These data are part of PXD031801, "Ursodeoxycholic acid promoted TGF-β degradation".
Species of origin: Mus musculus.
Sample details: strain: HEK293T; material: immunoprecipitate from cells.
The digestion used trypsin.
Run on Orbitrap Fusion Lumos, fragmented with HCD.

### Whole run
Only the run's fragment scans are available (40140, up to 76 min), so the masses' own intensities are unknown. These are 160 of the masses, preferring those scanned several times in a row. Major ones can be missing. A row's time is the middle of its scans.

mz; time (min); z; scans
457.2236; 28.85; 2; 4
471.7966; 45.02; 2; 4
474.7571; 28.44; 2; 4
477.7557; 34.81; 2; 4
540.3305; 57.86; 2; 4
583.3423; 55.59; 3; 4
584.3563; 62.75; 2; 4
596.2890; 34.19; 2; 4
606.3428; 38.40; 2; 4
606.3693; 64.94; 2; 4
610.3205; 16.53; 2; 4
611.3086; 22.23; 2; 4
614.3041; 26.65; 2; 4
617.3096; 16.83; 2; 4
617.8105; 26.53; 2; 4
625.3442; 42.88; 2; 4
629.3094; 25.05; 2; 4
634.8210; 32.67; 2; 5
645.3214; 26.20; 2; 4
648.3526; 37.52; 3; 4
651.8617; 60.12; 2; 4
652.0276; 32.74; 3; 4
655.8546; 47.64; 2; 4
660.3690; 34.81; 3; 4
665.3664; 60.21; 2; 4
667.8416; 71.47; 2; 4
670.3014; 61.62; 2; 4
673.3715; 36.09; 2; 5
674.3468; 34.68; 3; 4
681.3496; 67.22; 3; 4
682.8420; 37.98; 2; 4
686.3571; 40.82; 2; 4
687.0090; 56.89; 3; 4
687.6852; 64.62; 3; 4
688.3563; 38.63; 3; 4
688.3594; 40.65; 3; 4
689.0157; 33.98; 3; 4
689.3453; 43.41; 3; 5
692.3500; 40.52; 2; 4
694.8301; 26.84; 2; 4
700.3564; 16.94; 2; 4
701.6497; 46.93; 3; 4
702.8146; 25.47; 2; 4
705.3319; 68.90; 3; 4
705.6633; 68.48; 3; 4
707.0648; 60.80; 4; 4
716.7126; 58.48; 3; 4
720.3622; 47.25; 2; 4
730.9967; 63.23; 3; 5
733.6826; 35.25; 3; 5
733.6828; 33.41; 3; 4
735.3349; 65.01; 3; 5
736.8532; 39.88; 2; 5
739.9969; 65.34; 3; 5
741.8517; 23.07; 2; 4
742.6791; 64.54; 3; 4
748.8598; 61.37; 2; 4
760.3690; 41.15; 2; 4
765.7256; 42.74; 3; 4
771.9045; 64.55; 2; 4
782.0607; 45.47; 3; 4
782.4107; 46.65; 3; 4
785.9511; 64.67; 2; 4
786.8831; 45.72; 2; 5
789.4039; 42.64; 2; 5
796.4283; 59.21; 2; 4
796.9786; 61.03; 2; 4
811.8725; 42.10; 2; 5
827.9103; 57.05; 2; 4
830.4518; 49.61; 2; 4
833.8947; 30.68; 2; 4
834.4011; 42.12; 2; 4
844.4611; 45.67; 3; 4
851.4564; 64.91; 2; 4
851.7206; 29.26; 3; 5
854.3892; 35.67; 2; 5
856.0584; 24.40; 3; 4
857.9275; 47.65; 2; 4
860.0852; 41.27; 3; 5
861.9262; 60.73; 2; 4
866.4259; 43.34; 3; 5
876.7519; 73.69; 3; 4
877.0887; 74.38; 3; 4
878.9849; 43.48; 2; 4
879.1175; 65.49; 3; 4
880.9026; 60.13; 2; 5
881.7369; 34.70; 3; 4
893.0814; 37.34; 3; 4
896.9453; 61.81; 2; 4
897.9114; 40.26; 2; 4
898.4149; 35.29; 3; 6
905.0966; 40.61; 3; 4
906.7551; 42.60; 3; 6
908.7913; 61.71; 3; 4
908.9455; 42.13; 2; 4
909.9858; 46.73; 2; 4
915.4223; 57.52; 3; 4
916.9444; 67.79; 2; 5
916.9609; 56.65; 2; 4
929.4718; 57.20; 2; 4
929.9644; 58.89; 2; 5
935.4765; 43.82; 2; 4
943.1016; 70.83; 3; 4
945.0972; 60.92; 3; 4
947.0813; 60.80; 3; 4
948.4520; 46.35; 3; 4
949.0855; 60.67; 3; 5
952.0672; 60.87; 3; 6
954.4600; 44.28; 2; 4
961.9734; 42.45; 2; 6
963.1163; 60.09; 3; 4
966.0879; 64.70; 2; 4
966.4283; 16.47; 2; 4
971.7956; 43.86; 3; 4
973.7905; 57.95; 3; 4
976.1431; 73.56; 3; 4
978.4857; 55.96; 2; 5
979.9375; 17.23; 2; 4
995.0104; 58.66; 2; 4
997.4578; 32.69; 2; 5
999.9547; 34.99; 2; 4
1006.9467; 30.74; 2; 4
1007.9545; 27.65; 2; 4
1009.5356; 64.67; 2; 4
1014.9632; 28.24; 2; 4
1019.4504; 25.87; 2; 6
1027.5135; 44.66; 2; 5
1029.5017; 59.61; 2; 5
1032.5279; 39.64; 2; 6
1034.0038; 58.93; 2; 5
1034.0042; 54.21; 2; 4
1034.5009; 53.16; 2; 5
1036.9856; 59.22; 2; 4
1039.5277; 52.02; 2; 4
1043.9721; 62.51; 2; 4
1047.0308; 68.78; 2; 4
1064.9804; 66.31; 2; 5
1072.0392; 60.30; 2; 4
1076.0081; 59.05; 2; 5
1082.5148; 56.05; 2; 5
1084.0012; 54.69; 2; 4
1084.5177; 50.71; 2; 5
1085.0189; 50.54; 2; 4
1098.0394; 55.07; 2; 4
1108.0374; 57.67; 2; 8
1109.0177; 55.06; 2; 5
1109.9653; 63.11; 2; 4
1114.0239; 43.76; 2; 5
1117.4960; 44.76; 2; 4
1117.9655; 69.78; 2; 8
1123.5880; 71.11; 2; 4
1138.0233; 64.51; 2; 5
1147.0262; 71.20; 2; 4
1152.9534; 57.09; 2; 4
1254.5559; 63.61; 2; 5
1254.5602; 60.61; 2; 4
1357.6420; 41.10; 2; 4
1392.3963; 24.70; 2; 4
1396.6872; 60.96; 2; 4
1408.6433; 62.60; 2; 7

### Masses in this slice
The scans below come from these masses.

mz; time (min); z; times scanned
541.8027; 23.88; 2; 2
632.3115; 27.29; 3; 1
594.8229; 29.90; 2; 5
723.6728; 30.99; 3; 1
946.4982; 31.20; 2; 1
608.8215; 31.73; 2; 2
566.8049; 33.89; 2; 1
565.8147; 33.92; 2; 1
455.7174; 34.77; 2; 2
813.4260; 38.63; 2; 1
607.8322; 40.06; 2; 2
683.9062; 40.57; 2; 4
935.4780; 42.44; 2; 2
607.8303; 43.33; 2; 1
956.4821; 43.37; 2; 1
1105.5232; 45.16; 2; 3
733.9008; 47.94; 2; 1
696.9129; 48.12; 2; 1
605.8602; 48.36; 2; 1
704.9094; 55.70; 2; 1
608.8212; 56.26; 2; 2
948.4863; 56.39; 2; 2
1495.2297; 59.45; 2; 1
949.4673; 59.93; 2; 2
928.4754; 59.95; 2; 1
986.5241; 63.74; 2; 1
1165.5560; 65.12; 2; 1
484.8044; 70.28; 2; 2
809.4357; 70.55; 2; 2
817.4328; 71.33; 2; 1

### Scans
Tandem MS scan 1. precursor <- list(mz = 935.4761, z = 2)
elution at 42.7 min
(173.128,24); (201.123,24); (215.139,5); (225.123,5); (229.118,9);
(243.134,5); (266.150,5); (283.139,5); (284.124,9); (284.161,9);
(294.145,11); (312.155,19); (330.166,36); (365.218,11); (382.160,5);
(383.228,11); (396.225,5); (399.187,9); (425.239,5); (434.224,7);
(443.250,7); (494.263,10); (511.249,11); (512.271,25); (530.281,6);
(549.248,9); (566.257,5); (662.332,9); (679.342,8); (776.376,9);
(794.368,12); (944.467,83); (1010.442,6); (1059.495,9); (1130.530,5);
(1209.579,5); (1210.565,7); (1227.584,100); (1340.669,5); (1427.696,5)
Putative peptide: TVELSIPADPANLDSEAK (99%)
Peak assignments: [(173.128, "a2"), (201.123, "b2"), (215.139, "EL-CO internal"), (225.123, "EL-H2O internal"), (229.118, "VE internal"), (243.134, "EL internal"), (283.139, "PAN internal"), (284.124, "PAD internal"), (312.155, "b3-H2O"), (330.166, "b3"), (396.225, "PANL internal"), (425.239, "b4-H2O"), (434.224, "y4"), (443.250, "b4"), (511.249, "PANLD internal"), (512.271, "b5-H2O"), (530.281, "b5"), (549.248, "y5"), (566.257, "PADPAN internal"), (662.332, "y6"), (776.376, "y7"), (944.467, "y9"), (1059.495, "y10"), (1130.530, "y11"), (1209.579, "y12-H2O"), (1210.565, "y12-NH3"), (1227.584, "y12"), (1340.669, "y13"), (1427.696, "y14")]

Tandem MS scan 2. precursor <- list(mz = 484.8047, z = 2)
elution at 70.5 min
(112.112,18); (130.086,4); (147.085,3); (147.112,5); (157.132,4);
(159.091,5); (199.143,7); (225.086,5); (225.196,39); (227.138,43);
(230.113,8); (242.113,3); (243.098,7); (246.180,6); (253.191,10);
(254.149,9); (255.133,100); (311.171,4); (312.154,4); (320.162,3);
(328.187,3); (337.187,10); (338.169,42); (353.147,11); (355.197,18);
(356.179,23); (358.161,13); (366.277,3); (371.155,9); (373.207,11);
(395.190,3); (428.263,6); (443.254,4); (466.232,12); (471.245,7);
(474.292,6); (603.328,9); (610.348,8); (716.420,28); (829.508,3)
Putative peptide: [Delta:H(2)C(2)]-LLLEDLVK (90%)
Peak assignments: [(112.112, "a1"), (130.086, "y1-NH3"), (147.112, "y1"), (225.196, "a2"), (246.180, "y2"), (253.191, "b2"), (328.187, "DLV internal"), (358.161, "LED internal"), (366.277, "b3"), (471.245, "LLED internal"), (474.292, "y4"), (603.328, "y5"), (610.348, "b5"), (716.420, "y6"), (829.508, "y7")]

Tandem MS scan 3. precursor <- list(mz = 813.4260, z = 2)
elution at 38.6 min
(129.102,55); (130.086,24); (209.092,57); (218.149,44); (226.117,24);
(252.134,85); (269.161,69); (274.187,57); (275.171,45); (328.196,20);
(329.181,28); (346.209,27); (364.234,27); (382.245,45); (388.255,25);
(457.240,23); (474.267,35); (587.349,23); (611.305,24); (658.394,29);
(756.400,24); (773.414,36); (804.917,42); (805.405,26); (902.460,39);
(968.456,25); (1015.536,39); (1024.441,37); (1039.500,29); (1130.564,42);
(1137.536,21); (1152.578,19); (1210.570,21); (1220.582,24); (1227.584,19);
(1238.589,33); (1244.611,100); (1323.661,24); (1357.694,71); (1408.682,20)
Putative peptide: DREGFFTNGLTLGAK (90%)
Peak assignments: [(129.102, "y1-H2O"), (130.086, "y1-NH3"), (218.149, "y2"), (275.171, "y3"), (388.255, "y4"), (1024.441, "b9"), (1137.536, "b10"), (1238.589, "b11"), (1408.682, "b13")]

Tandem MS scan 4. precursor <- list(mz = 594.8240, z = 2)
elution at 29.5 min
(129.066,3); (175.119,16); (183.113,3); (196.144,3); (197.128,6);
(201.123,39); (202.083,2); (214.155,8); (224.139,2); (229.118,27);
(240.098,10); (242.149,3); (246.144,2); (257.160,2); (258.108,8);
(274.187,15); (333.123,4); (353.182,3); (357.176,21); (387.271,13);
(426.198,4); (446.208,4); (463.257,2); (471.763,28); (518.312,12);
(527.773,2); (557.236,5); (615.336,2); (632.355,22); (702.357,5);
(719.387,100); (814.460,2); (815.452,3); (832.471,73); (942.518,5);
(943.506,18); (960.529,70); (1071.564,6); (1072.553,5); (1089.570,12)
Putative peptide: VEQLSNMIVR (99%)
Peak assignments: [(175.119, "y1"), (201.123, "a2"), (202.083, "SN internal"), (214.155, "QL-CO internal"), (229.118, "b2"), (240.098, "EQ-H2O internal"), (242.149, "QL internal"), (257.160, "y2-NH3"), (258.108, "EQ internal"), (274.187, "y2"), (333.123, "SNM internal"), (357.176, "b3"), (387.271, "y3"), (446.208, "LSNM internal"), (471.763, "y8-H2O++"), (518.312, "y4"), (632.355, "y5"), (702.357, "y6-NH3"), (719.387, "y6"), (814.460, "y7-H2O"), (815.452, "y7-NH3"), (832.471, "y7"), (942.518, "y8-H2O"), (943.506, "y8-NH3"), (960.529, "y8"), (1071.564, "y9-H2O"), (1072.553, "y9-NH3"), (1089.570, "y9")]

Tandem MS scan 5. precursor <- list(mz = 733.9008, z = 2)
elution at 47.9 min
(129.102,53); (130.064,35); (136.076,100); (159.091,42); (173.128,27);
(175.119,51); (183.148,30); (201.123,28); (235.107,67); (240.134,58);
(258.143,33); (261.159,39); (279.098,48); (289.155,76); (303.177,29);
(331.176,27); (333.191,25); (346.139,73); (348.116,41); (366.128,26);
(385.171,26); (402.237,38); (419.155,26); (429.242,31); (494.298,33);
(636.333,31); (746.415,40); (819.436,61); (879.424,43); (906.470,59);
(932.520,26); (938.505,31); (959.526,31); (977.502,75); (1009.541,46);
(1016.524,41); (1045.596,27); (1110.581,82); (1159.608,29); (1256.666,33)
Putative peptide: PLPAENVTITAGQR (90%)
Peak assignments: [(175.119, "y1"), (183.148, "a2"), (303.177, "y2"), (746.415, "y7"), (959.526, "y9"), (1159.608, "y11"), (1256.666, "y12")]

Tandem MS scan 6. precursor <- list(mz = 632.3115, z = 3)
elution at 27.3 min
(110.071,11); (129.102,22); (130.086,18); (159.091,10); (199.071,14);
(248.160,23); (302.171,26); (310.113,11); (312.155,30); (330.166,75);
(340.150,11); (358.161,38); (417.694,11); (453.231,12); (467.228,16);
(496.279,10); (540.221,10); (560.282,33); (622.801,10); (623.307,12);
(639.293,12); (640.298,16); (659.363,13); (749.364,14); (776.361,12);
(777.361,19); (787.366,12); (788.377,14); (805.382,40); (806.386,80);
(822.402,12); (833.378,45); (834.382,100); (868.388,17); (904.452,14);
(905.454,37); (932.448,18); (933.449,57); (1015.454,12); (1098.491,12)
Putative peptide: unknown

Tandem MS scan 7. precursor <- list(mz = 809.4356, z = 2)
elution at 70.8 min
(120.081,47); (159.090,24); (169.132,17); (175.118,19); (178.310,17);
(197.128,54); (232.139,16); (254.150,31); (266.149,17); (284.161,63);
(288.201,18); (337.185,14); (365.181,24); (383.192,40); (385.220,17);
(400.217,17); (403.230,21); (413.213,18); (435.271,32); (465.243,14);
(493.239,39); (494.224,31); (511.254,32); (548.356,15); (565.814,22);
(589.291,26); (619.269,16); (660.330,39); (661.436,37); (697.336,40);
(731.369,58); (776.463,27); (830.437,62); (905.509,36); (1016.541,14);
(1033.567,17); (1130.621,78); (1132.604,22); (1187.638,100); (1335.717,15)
Putative peptide: [Delta:H(2)C(2)]-IGSFGPQEDLLFLR (85%)
Peak assignments: [(120.081, "F immonium"), (169.132, "a2"), (175.118, "y1"), (197.128, "b2"), (266.149, "b3-H2O"), (284.161, "b3"), (288.201, "y2"), (413.213, "b4-H2O"), (435.271, "y3"), (548.356, "y4"), (565.814, "y9++"), (661.436, "y5"), (731.369, "y13-NH3++"), (776.463, "y6"), (905.509, "y7"), (1016.541, "y8-NH3"), (1033.567, "y8"), (1130.621, "y9"), (1187.638, "y10")]

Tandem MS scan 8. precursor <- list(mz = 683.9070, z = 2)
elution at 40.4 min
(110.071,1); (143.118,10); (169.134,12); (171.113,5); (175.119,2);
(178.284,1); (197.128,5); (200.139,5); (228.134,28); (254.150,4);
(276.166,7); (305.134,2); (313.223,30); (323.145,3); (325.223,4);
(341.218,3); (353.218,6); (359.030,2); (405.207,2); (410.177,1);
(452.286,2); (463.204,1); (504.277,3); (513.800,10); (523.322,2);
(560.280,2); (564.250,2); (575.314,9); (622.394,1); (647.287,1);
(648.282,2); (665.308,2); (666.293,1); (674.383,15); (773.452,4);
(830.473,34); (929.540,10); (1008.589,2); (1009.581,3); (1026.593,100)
Putative peptide: LGGIPVGVVAVETR (99%)
Peak assignments: [(143.118, "a2"), (169.134, "PV-CO internal"), (171.113, "b2"), (175.119, "y1"), (197.128, "PV internal"), (200.139, "a3"), (228.134, "b3"), (254.150, "PVG internal"), (276.166, "y2"), (313.223, "a4"), (341.218, "b4"), (353.218, "PVGV internal"), (405.207, "y3"), (452.286, "PVGVV internal"), (504.277, "y4"), (513.800, "y10++"), (523.322, "PVGVVA internal"), (575.314, "y5"), (674.383, "y6"), (773.452, "y7"), (830.473, "y8"), (929.540, "y9"), (1008.589, "y10-H2O"), (1026.593, "y10")]

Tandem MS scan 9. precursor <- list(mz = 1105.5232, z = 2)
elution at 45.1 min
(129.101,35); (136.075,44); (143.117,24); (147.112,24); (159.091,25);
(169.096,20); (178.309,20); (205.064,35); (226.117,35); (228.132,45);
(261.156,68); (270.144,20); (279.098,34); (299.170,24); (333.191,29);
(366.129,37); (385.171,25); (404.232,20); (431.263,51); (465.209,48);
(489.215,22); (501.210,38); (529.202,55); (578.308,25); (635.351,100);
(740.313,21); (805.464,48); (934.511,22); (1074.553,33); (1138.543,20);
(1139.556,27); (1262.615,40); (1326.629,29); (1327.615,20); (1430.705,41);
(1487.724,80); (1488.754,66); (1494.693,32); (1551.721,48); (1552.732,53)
Putative peptide: GIGM[Oxidation]GNLGPAGMGM[Oxidation]EGIGFGINK (45%); GIGM[Oxidation]GNIGPAGMGM[Oxidation]EGIGFGINK (45%); GIGM[Oxidation]GNLGPAGM[Oxidation]GMEGIGFGINK (5%)
Peak assignments for the leading candidate: [(129.101, "y1-H2O"), (143.117, "a2"), (147.112, "y1"), (226.117, "GPA internal"), (228.132, "b3"), (261.156, "y2"), (431.263, "y4"), (529.202, "b6-NH3"), (635.351, "y6"), (805.464, "y8"), (934.511, "y9"), (1074.553, "y11-CH4SO"), (1138.543, "y11"), (1139.556, "y11 iso1"), (1262.615, "y13-CH4SO"), (1326.629, "y13"), (1430.705, "y15-CH4SO"), (1487.724, "y16-CH4SO"), (1494.693, "y15"), (1551.721, "y16"), (1552.732, "y16 iso1")]

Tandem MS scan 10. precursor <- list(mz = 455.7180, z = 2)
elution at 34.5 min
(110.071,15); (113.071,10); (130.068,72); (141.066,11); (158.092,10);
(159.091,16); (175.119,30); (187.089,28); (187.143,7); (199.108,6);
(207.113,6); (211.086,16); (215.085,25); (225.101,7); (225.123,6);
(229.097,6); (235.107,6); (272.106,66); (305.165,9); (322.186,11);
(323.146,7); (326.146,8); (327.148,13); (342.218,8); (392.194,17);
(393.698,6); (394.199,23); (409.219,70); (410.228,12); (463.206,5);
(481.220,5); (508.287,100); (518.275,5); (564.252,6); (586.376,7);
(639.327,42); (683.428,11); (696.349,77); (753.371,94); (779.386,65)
Putative peptide: [Delta:H(2)C(2)]-MGGMVSFR (90%)
Peak assignments: [(130.068, "a1"), (158.092, "y1-NH3"), (175.119, "y1"), (187.089, "a2"), (207.113, "SF-CO internal"), (215.085, "b2"), (235.107, "SF internal"), (272.106, "b3"), (322.186, "y2"), (392.194, "y3-NH3"), (409.219, "y3"), (508.287, "y4"), (639.327, "y5"), (696.349, "y6"), (753.371, "y7")]

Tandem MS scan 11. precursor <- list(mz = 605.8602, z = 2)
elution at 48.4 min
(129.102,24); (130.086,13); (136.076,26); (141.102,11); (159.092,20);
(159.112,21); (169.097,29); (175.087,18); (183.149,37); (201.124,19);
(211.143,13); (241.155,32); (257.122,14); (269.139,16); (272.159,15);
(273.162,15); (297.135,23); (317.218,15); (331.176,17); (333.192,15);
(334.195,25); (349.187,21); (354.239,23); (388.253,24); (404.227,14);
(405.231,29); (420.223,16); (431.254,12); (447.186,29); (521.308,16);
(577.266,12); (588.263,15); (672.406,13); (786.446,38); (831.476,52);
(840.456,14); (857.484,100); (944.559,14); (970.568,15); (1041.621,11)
Putative peptide: [Formyl]-VLIANNGIAAVK (85%)
Peak assignments: [(129.102, "y1-H2O"), (130.086, "y1-NH3"), (241.155, "b2"), (317.218, "y3"), (354.239, "b3"), (388.253, "y4"), (521.308, "b5-H2O"), (672.406, "y7"), (786.446, "y8"), (840.456, "y9-NH3"), (857.484, "y9"), (970.568, "y10")]

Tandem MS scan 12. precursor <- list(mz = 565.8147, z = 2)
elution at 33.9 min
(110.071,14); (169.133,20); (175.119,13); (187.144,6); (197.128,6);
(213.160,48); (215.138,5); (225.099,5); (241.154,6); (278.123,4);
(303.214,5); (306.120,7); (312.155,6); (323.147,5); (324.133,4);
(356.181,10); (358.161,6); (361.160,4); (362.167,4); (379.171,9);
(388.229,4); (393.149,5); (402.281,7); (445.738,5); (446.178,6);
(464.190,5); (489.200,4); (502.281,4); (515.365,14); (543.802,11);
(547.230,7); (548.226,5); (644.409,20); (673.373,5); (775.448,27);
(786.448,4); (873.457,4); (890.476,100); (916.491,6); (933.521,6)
Putative peptide: [Delta:H(2)C(2)]-TIDMELVKR (80%)
Peak assignments: [(175.119, "y1"), (213.160, "a2"), (241.154, "b2"), (303.214, "y2"), (356.181, "b3"), (388.229, "y6++"), (402.281, "y3"), (445.738, "y7++"), (489.200, "IDME internal"), (502.281, "y8++"), (515.365, "y4"), (644.409, "y5"), (775.448, "y6"), (873.457, "y7-NH3"), (890.476, "y7")]

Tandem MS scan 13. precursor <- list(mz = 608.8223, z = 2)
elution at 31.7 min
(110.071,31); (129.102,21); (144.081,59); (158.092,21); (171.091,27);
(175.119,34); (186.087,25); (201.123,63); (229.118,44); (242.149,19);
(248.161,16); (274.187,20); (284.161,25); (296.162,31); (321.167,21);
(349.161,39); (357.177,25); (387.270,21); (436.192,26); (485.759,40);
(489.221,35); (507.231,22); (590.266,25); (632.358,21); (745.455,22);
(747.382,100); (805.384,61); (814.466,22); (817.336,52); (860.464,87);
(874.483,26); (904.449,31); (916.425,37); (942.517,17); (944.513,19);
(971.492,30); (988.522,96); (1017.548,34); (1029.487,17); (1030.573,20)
Compared with scan 4, the neutral mass is about 28.00 Da heavier. Recurring here: scan 4's b2, b3, y1, y2, y3 and y5. Shifted by that mass: that scan's y6 to 747.382, y7 to 860.464, y8 to 988.522.
Putative peptide: VEQLS[Formyl]NMIVR (90%)
Peak assignments: [(158.092, "y1-NH3"), (175.119, "y1"), (201.123, "a2"), (229.118, "b2"), (242.149, "QL internal"), (274.187, "y2"), (357.177, "b3"), (387.270, "y3"), (485.759, "y8-H2O++"), (632.358, "y5"), (747.382, "y6"), (860.464, "y7"), (971.492, "y8-NH3"), (988.522, "y8")]

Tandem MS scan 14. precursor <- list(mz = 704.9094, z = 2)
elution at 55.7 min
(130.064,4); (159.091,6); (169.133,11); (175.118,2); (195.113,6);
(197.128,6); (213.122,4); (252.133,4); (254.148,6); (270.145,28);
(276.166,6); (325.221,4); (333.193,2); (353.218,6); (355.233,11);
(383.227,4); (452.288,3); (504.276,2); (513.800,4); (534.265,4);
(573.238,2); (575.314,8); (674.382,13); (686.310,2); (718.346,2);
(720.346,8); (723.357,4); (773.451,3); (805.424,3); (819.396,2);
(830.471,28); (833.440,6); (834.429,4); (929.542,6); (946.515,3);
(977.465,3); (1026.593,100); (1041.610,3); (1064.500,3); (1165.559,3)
Compared with scan 8, this peptide measures about 42.00 Da heavier. Shared peaks include that scan's y4, y5, y6, y7, y8, y9, y10 and y10++. Moved by the same mass: scan 8's b2 to 213.122, b3 to 270.145, b4 to 383.227.
Putative peptide: [Acetyl]-LGGIPVGVVAVETR (80%)
Peak assignments: [(169.133, "PV-CO internal"), (175.118, "y1"), (195.113, "b2-H2O"), (197.128, "PV internal"), (213.122, "b2"), (252.133, "b3-H2O"), (254.148, "PVG internal"), (270.145, "b3"), (276.166, "y2"), (353.218, "PVGV internal"), (355.233, "a4"), (383.227, "b4"), (452.288, "PVGVV internal"), (504.276, "y4"), (513.800, "y10++"), (575.314, "y5"), (674.382, "y6"), (773.451, "y7"), (830.471, "y8"), (929.542, "y9"), (1026.593, "y10")]

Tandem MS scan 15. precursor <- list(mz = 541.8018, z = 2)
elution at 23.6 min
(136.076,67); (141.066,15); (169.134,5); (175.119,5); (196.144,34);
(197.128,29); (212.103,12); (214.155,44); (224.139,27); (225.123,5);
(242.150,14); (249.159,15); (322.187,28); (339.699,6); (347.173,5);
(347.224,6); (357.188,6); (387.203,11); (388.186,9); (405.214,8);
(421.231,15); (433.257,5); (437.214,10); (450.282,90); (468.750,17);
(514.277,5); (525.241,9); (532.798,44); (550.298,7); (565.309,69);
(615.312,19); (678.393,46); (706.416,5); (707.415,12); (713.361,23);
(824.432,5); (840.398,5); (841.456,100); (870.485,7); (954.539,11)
Putative peptide: QLYIDFRK (99%)
Peak assignments: [(136.076, "Y immonium"), (214.155, "a2"), (224.139, "b2-H2O"), (225.123, "b2-NH3"), (242.150, "b2"), (339.699, "y5++"), (387.203, "b3-H2O"), (388.186, "b3-NH3"), (405.214, "b3"), (421.231, "y6++"), (433.257, "y3-NH3"), (450.282, "y3"), (468.750, "b7++"), (532.798, "precursor-H2O++"), (565.309, "y4"), (615.312, "b5-H2O"), (678.393, "y5"), (824.432, "y6-NH3"), (841.456, "y6"), (954.539, "y7")]

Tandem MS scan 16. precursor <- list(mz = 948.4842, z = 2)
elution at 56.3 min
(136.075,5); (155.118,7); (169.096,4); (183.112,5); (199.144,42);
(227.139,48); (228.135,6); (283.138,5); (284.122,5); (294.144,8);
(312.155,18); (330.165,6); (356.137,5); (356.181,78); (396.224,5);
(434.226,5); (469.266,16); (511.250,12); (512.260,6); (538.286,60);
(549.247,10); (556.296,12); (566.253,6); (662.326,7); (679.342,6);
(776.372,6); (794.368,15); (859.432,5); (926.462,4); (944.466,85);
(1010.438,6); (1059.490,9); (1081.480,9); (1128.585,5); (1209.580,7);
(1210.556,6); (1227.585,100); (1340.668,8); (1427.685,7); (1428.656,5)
Compared with scan 1, the neutral mass is about 26.02 Da heavier. Shared peaks include scan 1's y5, y6, y7, y9, y10, y12, y13 and y14. Shifted by that mass: scan 1's b2 to 227.139, b3 to 356.181, b4 to 469.266, b5 to 556.296.
Putative peptide: [Delta:H(2)C(2)]-TVELSIPADPANLDSEAK (85%)
Peak assignments: [(169.096, "PA internal"), (199.144, "a2"), (227.139, "b2"), (228.135, "NL internal"), (283.138, "PAN internal"), (284.122, "PAD internal"), (330.165, "y3-NH3"), (356.181, "b3"), (396.224, "PANL internal"), (434.226, "y4"), (469.266, "b4"), (511.250, "PANLD internal"), (538.286, "b5-H2O"), (549.247, "y5"), (556.296, "b5"), (566.253, "PADPAN internal"), (662.326, "y6"), (776.372, "y7"), (926.462, "y9-H2O"), (944.466, "y9"), (1059.490, "y10"), (1209.580, "y12-H2O"), (1210.556, "y12-NH3"), (1227.585, "y12"), (1340.668, "y13"), (1427.685, "y14")]

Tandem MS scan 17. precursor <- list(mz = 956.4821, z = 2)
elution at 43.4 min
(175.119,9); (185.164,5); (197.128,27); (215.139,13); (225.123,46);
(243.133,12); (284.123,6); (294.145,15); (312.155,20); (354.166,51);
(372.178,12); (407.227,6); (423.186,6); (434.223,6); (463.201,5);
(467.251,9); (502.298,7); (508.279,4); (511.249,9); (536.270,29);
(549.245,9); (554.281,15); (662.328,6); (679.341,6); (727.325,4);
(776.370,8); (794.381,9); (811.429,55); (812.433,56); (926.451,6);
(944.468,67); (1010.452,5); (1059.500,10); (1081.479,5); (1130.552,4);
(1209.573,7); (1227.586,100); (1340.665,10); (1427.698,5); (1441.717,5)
Compared with scan 1, the neutral mass is about 42.01 Da heavier. Recurring here: scan 1's y6, y7, y9, y10, y11, y12, y13 and y14. Shifted by that mass: that scan's b2 to 243.133, b3 to 372.178.
Putative peptide: [Acetyl]-TVELSIPADPANLDSEAK (85%)
Peak assignments: [(215.139, "a2"), (225.123, "b2-H2O"), (243.133, "b2"), (284.123, "PAD internal"), (354.166, "b3-H2O"), (372.178, "b3"), (434.223, "y4"), (467.251, "b4-H2O"), (511.249, "PANLD internal"), (549.245, "y5"), (554.281, "b5-H2O"), (662.328, "y6"), (776.370, "y7"), (926.451, "y9-H2O"), (944.468, "y9"), (1059.500, "y10"), (1130.552, "y11"), (1209.573, "y12-H2O"), (1227.586, "y12"), (1340.665, "y13"), (1427.698, "y14")]

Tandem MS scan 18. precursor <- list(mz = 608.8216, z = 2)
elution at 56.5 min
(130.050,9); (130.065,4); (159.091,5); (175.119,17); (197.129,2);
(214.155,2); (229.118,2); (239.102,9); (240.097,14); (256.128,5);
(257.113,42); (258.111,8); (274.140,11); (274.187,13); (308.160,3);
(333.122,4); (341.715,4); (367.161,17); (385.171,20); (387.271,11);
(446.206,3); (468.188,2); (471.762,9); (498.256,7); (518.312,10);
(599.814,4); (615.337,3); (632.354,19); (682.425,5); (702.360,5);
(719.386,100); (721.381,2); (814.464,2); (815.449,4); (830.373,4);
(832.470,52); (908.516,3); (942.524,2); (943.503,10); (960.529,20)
The same precursor as scan 13, but 25 min later. A modification may sit on another residue here, which would move the fragments between the two sites. Recurring here: scan 13's y1, y2, y3 and y5.
Putative peptide: [Formyl]-VEQLSNMIVR (70%)
Peak assignments: [(175.119, "y1"), (229.118, "a2"), (239.102, "b2-H2O"), (257.113, "b2"), (274.187, "y2"), (333.122, "SNM internal"), (367.161, "b3-H2O"), (385.171, "b3"), (387.271, "y3"), (446.206, "LSNM internal"), (471.762, "y8-H2O++"), (498.256, "b4"), (518.312, "y4"), (599.814, "precursor-H2O++"), (632.354, "y5"), (702.360, "y6-NH3"), (719.386, "y6"), (814.464, "y7-H2O"), (815.449, "y7-NH3"), (830.373, "b7"), (832.470, "y7"), (942.524, "y8-H2O"), (943.503, "y8-NH3"), (960.529, "y8")]

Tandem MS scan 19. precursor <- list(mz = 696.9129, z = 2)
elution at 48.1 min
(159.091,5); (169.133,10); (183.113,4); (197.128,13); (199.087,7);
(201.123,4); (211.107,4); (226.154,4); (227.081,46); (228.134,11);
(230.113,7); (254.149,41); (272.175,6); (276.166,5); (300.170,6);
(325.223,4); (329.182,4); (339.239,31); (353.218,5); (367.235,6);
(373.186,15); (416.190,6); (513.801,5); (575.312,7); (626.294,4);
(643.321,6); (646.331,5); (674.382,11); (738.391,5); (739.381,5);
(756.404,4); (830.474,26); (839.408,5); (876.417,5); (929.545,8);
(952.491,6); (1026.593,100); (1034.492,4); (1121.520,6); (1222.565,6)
Relative to scan 8, this peptide measures about 26.01 Da heavier. Recurring here: scan 8's y2, y5, y6, y8, y9, y10 and y10++. Shifted by that mass: that scan's b2 to 197.128, b3 to 254.149, b4 to 367.235.
Putative peptide: [Delta:H(2)C(2)]-LGGIPVGVVAVETR (85%)
Peak assignments: [(169.133, "a2"), (197.128, "b2"), (226.154, "a3"), (228.134, "GGI internal"), (254.149, "b3"), (276.166, "y2"), (339.239, "a4"), (353.218, "PVGV internal"), (367.235, "b4"), (513.801, "y10++"), (575.312, "y5"), (674.382, "y6"), (830.474, "y8"), (929.545, "y9"), (1026.593, "y10")]

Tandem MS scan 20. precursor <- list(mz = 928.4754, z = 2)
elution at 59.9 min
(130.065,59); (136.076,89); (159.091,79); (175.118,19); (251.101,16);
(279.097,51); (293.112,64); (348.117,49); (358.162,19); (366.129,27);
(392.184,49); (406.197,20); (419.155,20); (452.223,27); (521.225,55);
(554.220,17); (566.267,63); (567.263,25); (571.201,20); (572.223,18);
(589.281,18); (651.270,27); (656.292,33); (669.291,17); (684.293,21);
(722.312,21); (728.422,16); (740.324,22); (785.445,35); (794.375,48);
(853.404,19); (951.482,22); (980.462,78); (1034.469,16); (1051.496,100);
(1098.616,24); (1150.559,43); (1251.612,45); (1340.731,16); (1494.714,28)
Putative peptide: EADTVELAELGPLLEEK (75%); GAPRPSPMEVMRAQATR isolated at M+1 (5%)
Different peptides fit this precursor.
Peak assignments for the leading candidate: [(728.422, "y6"), (785.445, "y7"), (1098.616, "y10"), (1340.731, "y12")]

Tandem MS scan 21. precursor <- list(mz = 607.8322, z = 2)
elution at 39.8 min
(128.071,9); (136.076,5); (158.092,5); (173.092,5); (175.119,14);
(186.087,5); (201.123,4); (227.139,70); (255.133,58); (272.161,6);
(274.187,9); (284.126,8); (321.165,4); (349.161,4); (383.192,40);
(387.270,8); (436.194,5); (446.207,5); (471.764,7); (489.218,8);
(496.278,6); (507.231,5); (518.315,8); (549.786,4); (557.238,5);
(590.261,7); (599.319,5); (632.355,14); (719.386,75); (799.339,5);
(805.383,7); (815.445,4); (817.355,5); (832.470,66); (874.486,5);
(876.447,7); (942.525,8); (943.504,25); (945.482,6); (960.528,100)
Against scan 4, the neutral mass is about 26.02 Da heavier. Recurring here: scan 4's y1, y2, y3, y4, y5, y6, y7 and y8. Shifted by that mass: that scan's b2 to 255.133, b3 to 383.192.
Putative peptide: [Delta:H(2)C(2)]-VEQLSNMIVR (85%)
Peak assignments: [(158.092, "y1-NH3"), (175.119, "y1"), (201.123, "LS internal"), (227.139, "a2"), (255.133, "b2"), (274.187, "y2"), (383.192, "b3"), (387.270, "y3"), (446.207, "LSNM internal"), (471.764, "y8-H2O++"), (496.278, "b4"), (518.315, "y4"), (599.319, "precursor-NH3++"), (632.355, "y5"), (719.386, "y6"), (815.445, "y7-NH3"), (832.470, "y7"), (942.525, "y8-H2O"), (943.504, "y8-NH3"), (960.528, "y8")]

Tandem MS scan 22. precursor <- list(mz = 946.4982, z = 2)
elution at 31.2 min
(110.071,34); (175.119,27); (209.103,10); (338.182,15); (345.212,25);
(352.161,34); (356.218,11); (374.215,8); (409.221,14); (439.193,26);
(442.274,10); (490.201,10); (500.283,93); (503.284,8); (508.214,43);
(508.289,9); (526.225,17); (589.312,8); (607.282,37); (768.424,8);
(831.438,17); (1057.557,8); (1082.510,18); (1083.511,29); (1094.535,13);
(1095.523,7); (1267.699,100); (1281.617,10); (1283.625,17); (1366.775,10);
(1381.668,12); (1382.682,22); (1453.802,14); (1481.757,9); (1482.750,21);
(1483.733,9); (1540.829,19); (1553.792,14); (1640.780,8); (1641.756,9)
Putative peptide: [Formyl]-SVHSSVPLLNSKDPIDR (30%); S[Formyl]VHSSVPLLNSKDPIDR (5%)
Positional isomers that this scan does not fully resolve.
Peak assignments for the leading candidate: [(110.071, "H immonium"), (175.119, "y1"), (352.161, "b3"), (439.193, "b4"), (500.283, "y4"), (508.214, "b5-H2O"), (526.225, "b5"), (607.282, "b6-H2O"), (1057.557, "y9"), (1267.699, "y11"), (1366.775, "y12"), (1453.802, "y13"), (1540.829, "y14")]

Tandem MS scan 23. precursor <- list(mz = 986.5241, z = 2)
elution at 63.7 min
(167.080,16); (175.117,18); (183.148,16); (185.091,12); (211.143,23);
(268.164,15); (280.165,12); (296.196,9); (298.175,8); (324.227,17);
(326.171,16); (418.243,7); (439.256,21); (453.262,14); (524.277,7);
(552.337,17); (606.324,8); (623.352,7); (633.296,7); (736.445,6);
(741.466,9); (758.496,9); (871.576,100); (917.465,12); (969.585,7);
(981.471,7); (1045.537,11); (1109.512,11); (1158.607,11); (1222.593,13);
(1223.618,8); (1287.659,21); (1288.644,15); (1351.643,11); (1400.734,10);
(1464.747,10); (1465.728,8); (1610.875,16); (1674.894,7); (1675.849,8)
Putative peptide: PSLPLLELQDIM[Oxidation]TSVSGR (99%)
Peak assignments: [(167.080, "b2-H2O"), (175.117, "y1"), (185.091, "b2"), (280.165, "b3-H2O"), (298.175, "b3"), (324.227, "LPL internal"), (418.243, "y4"), (606.324, "y6"), (917.465, "y9-CH4SO"), (981.471, "y9"), (1109.512, "y10"), (1158.607, "y11-CH4SO"), (1222.593, "y11"), (1351.643, "y12"), (1400.734, "y13-CH4SO"), (1464.747, "y13"), (1610.875, "y15-CH4SO"), (1674.894, "y15")]

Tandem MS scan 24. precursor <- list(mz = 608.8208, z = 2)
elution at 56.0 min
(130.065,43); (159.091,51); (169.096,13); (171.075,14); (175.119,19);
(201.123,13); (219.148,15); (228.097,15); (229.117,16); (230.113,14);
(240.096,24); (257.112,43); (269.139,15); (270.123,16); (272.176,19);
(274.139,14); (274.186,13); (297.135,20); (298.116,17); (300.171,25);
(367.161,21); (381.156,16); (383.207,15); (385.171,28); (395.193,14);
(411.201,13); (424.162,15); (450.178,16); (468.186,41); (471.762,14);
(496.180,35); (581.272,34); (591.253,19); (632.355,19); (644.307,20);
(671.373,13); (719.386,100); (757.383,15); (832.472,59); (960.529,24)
The same precursor as scan 13, but 24 min later. A modification may sit on another residue here, which would move the fragments between the two sites. Recurring here: that scan's y1, y2 and y5.
Putative peptide: [Formyl]-VEQLSNMIVR (75%)
Peak assignments: [(175.119, "y1"), (229.117, "a2"), (257.112, "b2"), (274.186, "y2"), (367.161, "b3-H2O"), (385.171, "b3"), (471.762, "y8-H2O++"), (632.355, "y5"), (719.386, "y6"), (832.472, "y7"), (960.529, "y8")]

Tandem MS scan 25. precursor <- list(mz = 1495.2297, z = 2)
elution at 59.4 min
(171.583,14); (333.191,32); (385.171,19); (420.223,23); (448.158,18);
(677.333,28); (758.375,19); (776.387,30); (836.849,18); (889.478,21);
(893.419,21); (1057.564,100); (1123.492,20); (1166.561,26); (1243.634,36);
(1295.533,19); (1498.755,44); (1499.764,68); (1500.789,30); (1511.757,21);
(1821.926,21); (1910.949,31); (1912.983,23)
Putative peptide: IGPGSGFSNFNPNSNPSAWPALVQEGTSR isolated at M+1 (80%)
Peak assignments: [(420.223, "y4"), (677.333, "y6"), (758.375, "y7-H2O"), (776.387, "y7"), (889.478, "y8"), (1057.564, "y10"), (1243.634, "y11"), (1498.755, "y14"), (1499.764, "y14 iso1"), (1910.949, "y18")]

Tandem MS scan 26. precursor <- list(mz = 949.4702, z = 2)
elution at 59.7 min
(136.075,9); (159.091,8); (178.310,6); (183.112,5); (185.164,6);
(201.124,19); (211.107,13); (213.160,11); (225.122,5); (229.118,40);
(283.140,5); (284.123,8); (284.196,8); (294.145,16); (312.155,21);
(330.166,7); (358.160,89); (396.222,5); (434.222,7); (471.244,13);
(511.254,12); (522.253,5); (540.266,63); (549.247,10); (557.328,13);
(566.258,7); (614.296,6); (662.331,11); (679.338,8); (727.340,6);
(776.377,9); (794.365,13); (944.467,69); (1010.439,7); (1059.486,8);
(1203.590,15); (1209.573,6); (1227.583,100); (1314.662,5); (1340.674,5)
Compared with scan 1, this peptide measures about 27.99 Da heavier. The peaks in common include that scan's y4, y5, y6, y7, y9, y10, y12 and y13. Moved by the same mass: that scan's b2 to 229.118, b3 to 358.160, b4 to 471.244.
Putative peptide: [Formyl]-TVELSIPADPANLDSEAK (85%)
Peak assignments: [(201.124, "a2"), (211.107, "b2-H2O"), (229.118, "b2"), (283.140, "PAN internal"), (284.123, "PAD internal"), (330.166, "a3"), (358.160, "b3"), (396.222, "PANL internal"), (434.222, "y4"), (471.244, "b4"), (511.254, "PANLD internal"), (540.266, "b5-H2O"), (549.247, "y5"), (566.258, "PADPAN internal"), (614.296, "y12++"), (662.331, "y6"), (776.377, "y7"), (944.467, "y9"), (1059.486, "y10"), (1209.573, "y12-H2O"), (1227.583, "y12"), (1340.674, "y13")]

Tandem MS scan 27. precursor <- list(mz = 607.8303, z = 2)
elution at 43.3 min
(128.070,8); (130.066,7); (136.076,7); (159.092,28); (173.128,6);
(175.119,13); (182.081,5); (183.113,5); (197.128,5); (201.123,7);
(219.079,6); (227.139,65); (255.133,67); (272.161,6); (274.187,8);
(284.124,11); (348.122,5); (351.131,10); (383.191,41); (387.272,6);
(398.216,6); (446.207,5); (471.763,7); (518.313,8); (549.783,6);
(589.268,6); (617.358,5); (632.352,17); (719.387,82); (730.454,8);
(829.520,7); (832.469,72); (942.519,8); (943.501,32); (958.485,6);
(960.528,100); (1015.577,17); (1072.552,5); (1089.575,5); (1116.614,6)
Same precursor as scan 21, but 3 min later. Recurring here: that scan's y1, y2, y3, y4, y5, y6, y7 and y8.
Putative peptide: [Delta:H(2)C(2)]-VEQLSNMIVR (85%)
Peak assignments: [(173.128, "LS-CO internal"), (175.119, "y1"), (183.113, "LS-H2O internal"), (201.123, "LS internal"), (227.139, "a2"), (255.133, "b2"), (274.187, "y2"), (383.191, "b3"), (387.272, "y3"), (446.207, "LSNM internal"), (471.763, "y8-H2O++"), (518.313, "y4"), (632.352, "y5"), (719.387, "y6"), (832.469, "y7"), (942.519, "y8-H2O"), (943.501, "y8-NH3"), (960.528, "y8"), (1072.552, "y9-NH3"), (1089.575, "y9")]

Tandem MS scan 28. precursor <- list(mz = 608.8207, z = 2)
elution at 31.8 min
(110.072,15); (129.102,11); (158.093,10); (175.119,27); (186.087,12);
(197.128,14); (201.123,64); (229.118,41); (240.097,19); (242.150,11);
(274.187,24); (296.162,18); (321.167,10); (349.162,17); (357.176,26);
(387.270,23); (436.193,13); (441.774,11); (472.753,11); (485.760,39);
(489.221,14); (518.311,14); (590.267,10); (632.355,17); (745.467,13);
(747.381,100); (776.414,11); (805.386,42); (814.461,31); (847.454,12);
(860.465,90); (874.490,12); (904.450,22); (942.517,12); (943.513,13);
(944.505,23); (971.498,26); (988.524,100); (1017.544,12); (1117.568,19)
The same precursor as scan 13 and at about the same time. Recurring here: that scan's b3, y1, y2, y3, y5, y6, y7 and y8.
Putative peptide: VEQLS[Formyl]NMIVR (90%)
Peak assignments: [(158.093, "y1-NH3"), (175.119, "y1"), (201.123, "a2"), (229.118, "b2"), (242.150, "QL internal"), (274.187, "y2"), (357.176, "b3"), (387.270, "y3"), (485.760, "y8-H2O++"), (518.311, "y4"), (632.355, "y5"), (747.381, "y6"), (860.465, "y7"), (971.498, "y8-NH3"), (988.524, "y8"), (1117.568, "y9")]

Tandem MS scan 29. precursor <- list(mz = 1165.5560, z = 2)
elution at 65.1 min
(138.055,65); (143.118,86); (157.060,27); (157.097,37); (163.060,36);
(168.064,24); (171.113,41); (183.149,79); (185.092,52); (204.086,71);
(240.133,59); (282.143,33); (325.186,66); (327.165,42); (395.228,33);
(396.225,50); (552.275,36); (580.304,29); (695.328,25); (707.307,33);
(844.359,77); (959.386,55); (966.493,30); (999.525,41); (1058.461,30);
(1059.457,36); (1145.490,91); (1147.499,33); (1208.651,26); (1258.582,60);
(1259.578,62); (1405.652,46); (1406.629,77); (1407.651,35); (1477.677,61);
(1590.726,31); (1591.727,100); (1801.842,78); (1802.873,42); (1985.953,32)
Putative peptide: GISSPSPIN[Deamidated]AFLSVDHLGGGGESM (55%)
Peak assignments: [(143.118, "a2"), (157.097, "SP-CO internal"), (171.113, "b2"), (185.092, "SP internal"), (240.133, "b3-H2O"), (327.165, "b4-H2O"), (395.228, "PSPI internal"), (707.307, "y8"), (844.359, "y9"), (959.386, "y10"), (1058.461, "y11"), (1059.457, "y11 iso1"), (1145.490, "y12"), (1258.582, "y13"), (1259.578, "y13 iso1"), (1405.652, "y14"), (1591.727, "y16"), (1801.842, "y18"), (1985.953, "y20")]

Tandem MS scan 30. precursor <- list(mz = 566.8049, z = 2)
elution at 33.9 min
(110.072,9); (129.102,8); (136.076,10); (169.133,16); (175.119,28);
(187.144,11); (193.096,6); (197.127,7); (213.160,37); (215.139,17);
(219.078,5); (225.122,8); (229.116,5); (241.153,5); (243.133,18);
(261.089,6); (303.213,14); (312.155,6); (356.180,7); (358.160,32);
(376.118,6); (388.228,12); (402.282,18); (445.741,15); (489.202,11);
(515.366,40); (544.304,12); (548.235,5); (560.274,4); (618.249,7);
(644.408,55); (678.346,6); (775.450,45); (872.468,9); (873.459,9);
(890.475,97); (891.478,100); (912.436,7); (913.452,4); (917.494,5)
Putative peptide: [Formyl]-TIDMELVKR (75%); T[Formyl]IDMELVKR (15%)
Positional isomers that this scan does not fully resolve.
Peak assignments for the leading candidate: [(175.119, "y1"), (213.160, "LV internal"), (215.139, "a2"), (225.122, "b2-H2O"), (229.116, "ID internal"), (243.133, "b2"), (261.089, "ME internal"), (303.213, "y2"), (358.160, "b3"), (376.118, "DME internal"), (388.228, "y6++"), (402.282, "y3"), (445.741, "y7++"), (489.202, "b4"), (515.366, "y4"), (618.249, "b5"), (644.408, "y5"), (775.450, "y6"), (872.468, "y7-H2O"), (890.475, "y7"), (891.478, "y7 iso1")]

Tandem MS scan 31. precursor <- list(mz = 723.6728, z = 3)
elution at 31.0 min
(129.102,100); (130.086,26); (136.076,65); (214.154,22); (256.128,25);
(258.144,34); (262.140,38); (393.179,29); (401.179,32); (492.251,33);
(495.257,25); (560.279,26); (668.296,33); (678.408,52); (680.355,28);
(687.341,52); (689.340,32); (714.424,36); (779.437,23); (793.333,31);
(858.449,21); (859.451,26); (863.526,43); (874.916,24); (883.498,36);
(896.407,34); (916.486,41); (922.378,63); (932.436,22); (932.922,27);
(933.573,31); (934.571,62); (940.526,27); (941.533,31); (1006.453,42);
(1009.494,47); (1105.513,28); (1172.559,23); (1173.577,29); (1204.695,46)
Putative peptide: GTFDGDKLGDLKEEGDVMDK (99%)
Peak assignments: [(129.102, "y1-H2O"), (130.086, "y1-NH3"), (262.140, "y2"), (393.179, "y3"), (492.251, "y4"), (560.279, "b11++"), (668.296, "y12++"), (793.333, "y7"), (874.916, "y16++"), (922.378, "y8"), (932.436, "y17++"), (1006.453, "b10")]
Likely also present: SSVEQHVELYQK (2+, m/z 723.86): b8 896.407, y7 916.486, b9 1009.494, b10 1172.559

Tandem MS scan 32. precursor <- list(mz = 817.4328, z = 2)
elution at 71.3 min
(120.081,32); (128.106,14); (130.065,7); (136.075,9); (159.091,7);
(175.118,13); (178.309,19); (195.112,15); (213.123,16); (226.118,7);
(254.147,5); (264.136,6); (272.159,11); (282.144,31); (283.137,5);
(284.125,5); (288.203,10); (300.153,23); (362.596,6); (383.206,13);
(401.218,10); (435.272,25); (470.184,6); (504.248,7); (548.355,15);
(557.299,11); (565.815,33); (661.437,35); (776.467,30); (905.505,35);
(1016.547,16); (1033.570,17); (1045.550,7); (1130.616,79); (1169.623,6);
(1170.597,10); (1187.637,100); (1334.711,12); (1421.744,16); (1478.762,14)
Relative to scan 7, this peptide measures about 15.99 Da heavier. Recurring here: scan 7's y4, y5, y6, y7, y8, y9, y9++ and y10. Shifted by that mass: that scan's b2 to 213.123, b3 to 300.153.
Putative peptide: [Acetyl]-IGSFGPQEDLLFLR (85%)
Peak assignments: [(120.081, "F immonium"), (128.106, "a1"), (175.118, "y1"), (195.112, "b2-H2O"), (213.123, "b2"), (226.118, "PQ internal"), (272.159, "a3"), (282.144, "b3-H2O"), (283.137, "GPQ internal"), (288.203, "y2"), (300.153, "b3"), (435.272, "y3"), (470.184, "PQED internal"), (504.248, "b5"), (548.355, "y4"), (557.299, "y9-NH3++"), (565.815, "y9++"), (661.437, "y5"), (776.467, "y6"), (905.505, "y7"), (1016.547, "y8-NH3"), (1033.570, "y8"), (1130.616, "y9"), (1169.623, "y10-H2O"), (1170.597, "y10-NH3"), (1187.637, "y10"), (1334.711, "y11"), (1421.744, "y12"), (1478.762, "y13")]

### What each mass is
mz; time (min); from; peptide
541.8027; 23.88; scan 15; QLYIDFRK
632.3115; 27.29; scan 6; unlabelled
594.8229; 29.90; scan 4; VEQLSNMIVR
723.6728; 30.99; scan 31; GTFDGDKLGDLKEEGDVMDK
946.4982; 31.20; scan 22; [Formyl]-SVHSSVPLLNSKDPIDR (only a guess)
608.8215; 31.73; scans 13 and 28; VEQLS[Formyl]NMIVR
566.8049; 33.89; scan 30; [Formyl]-TIDMELVKR (site uncertain)
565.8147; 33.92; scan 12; [Delta:H(2)C(2)]-TIDMELVKR (uncertain)
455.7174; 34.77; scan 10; [Delta:H(2)C(2)]-MGGMVSFR
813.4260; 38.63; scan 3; DREGFFTNGLTLGAK
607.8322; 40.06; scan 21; [Delta:H(2)C(2)]-VEQLSNMIVR
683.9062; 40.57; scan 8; LGGIPVGVVAVETR
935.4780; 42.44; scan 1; TVELSIPADPANLDSEAK
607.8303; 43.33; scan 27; [Delta:H(2)C(2)]-VEQLSNMIVR
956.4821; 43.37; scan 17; [Acetyl]-TVELSIPADPANLDSEAK
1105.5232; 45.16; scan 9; GIGM[Oxidation]GNLGPAGMGM[Oxidation]EGIGFGINK (site uncertain)
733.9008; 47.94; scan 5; PLPAENVTITAGQR
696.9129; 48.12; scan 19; [Delta:H(2)C(2)]-LGGIPVGVVAVETR
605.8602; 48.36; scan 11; [Formyl]-VLIANNGIAAVK
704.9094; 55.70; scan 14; [Acetyl]-LGGIPVGVVAVETR (uncertain)
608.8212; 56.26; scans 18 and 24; [Formyl]-VEQLSNMIVR (uncertain)
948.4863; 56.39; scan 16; [Delta:H(2)C(2)]-TVELSIPADPANLDSEAK
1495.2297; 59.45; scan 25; IGPGSGFSNFNPNSNPSAWPALVQEGTSR isolated at M+1 (uncertain)
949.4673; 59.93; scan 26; [Formyl]-TVELSIPADPANLDSEAK
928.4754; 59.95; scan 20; EADTVELAELGPLLEEK (uncertain)
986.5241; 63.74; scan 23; PSLPLLELQDIM[Oxidation]TSVSGR
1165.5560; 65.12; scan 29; GISSPSPIN[Deamidated]AFLSVDHLGGGGESM (uncertain)
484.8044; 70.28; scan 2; [Delta:H(2)C(2)]-LLLEDLVK
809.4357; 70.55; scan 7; [Delta:H(2)C(2)]-IGSFGPQEDLLFLR
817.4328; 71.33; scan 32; [Acetyl]-IGSFGPQEDLLFLR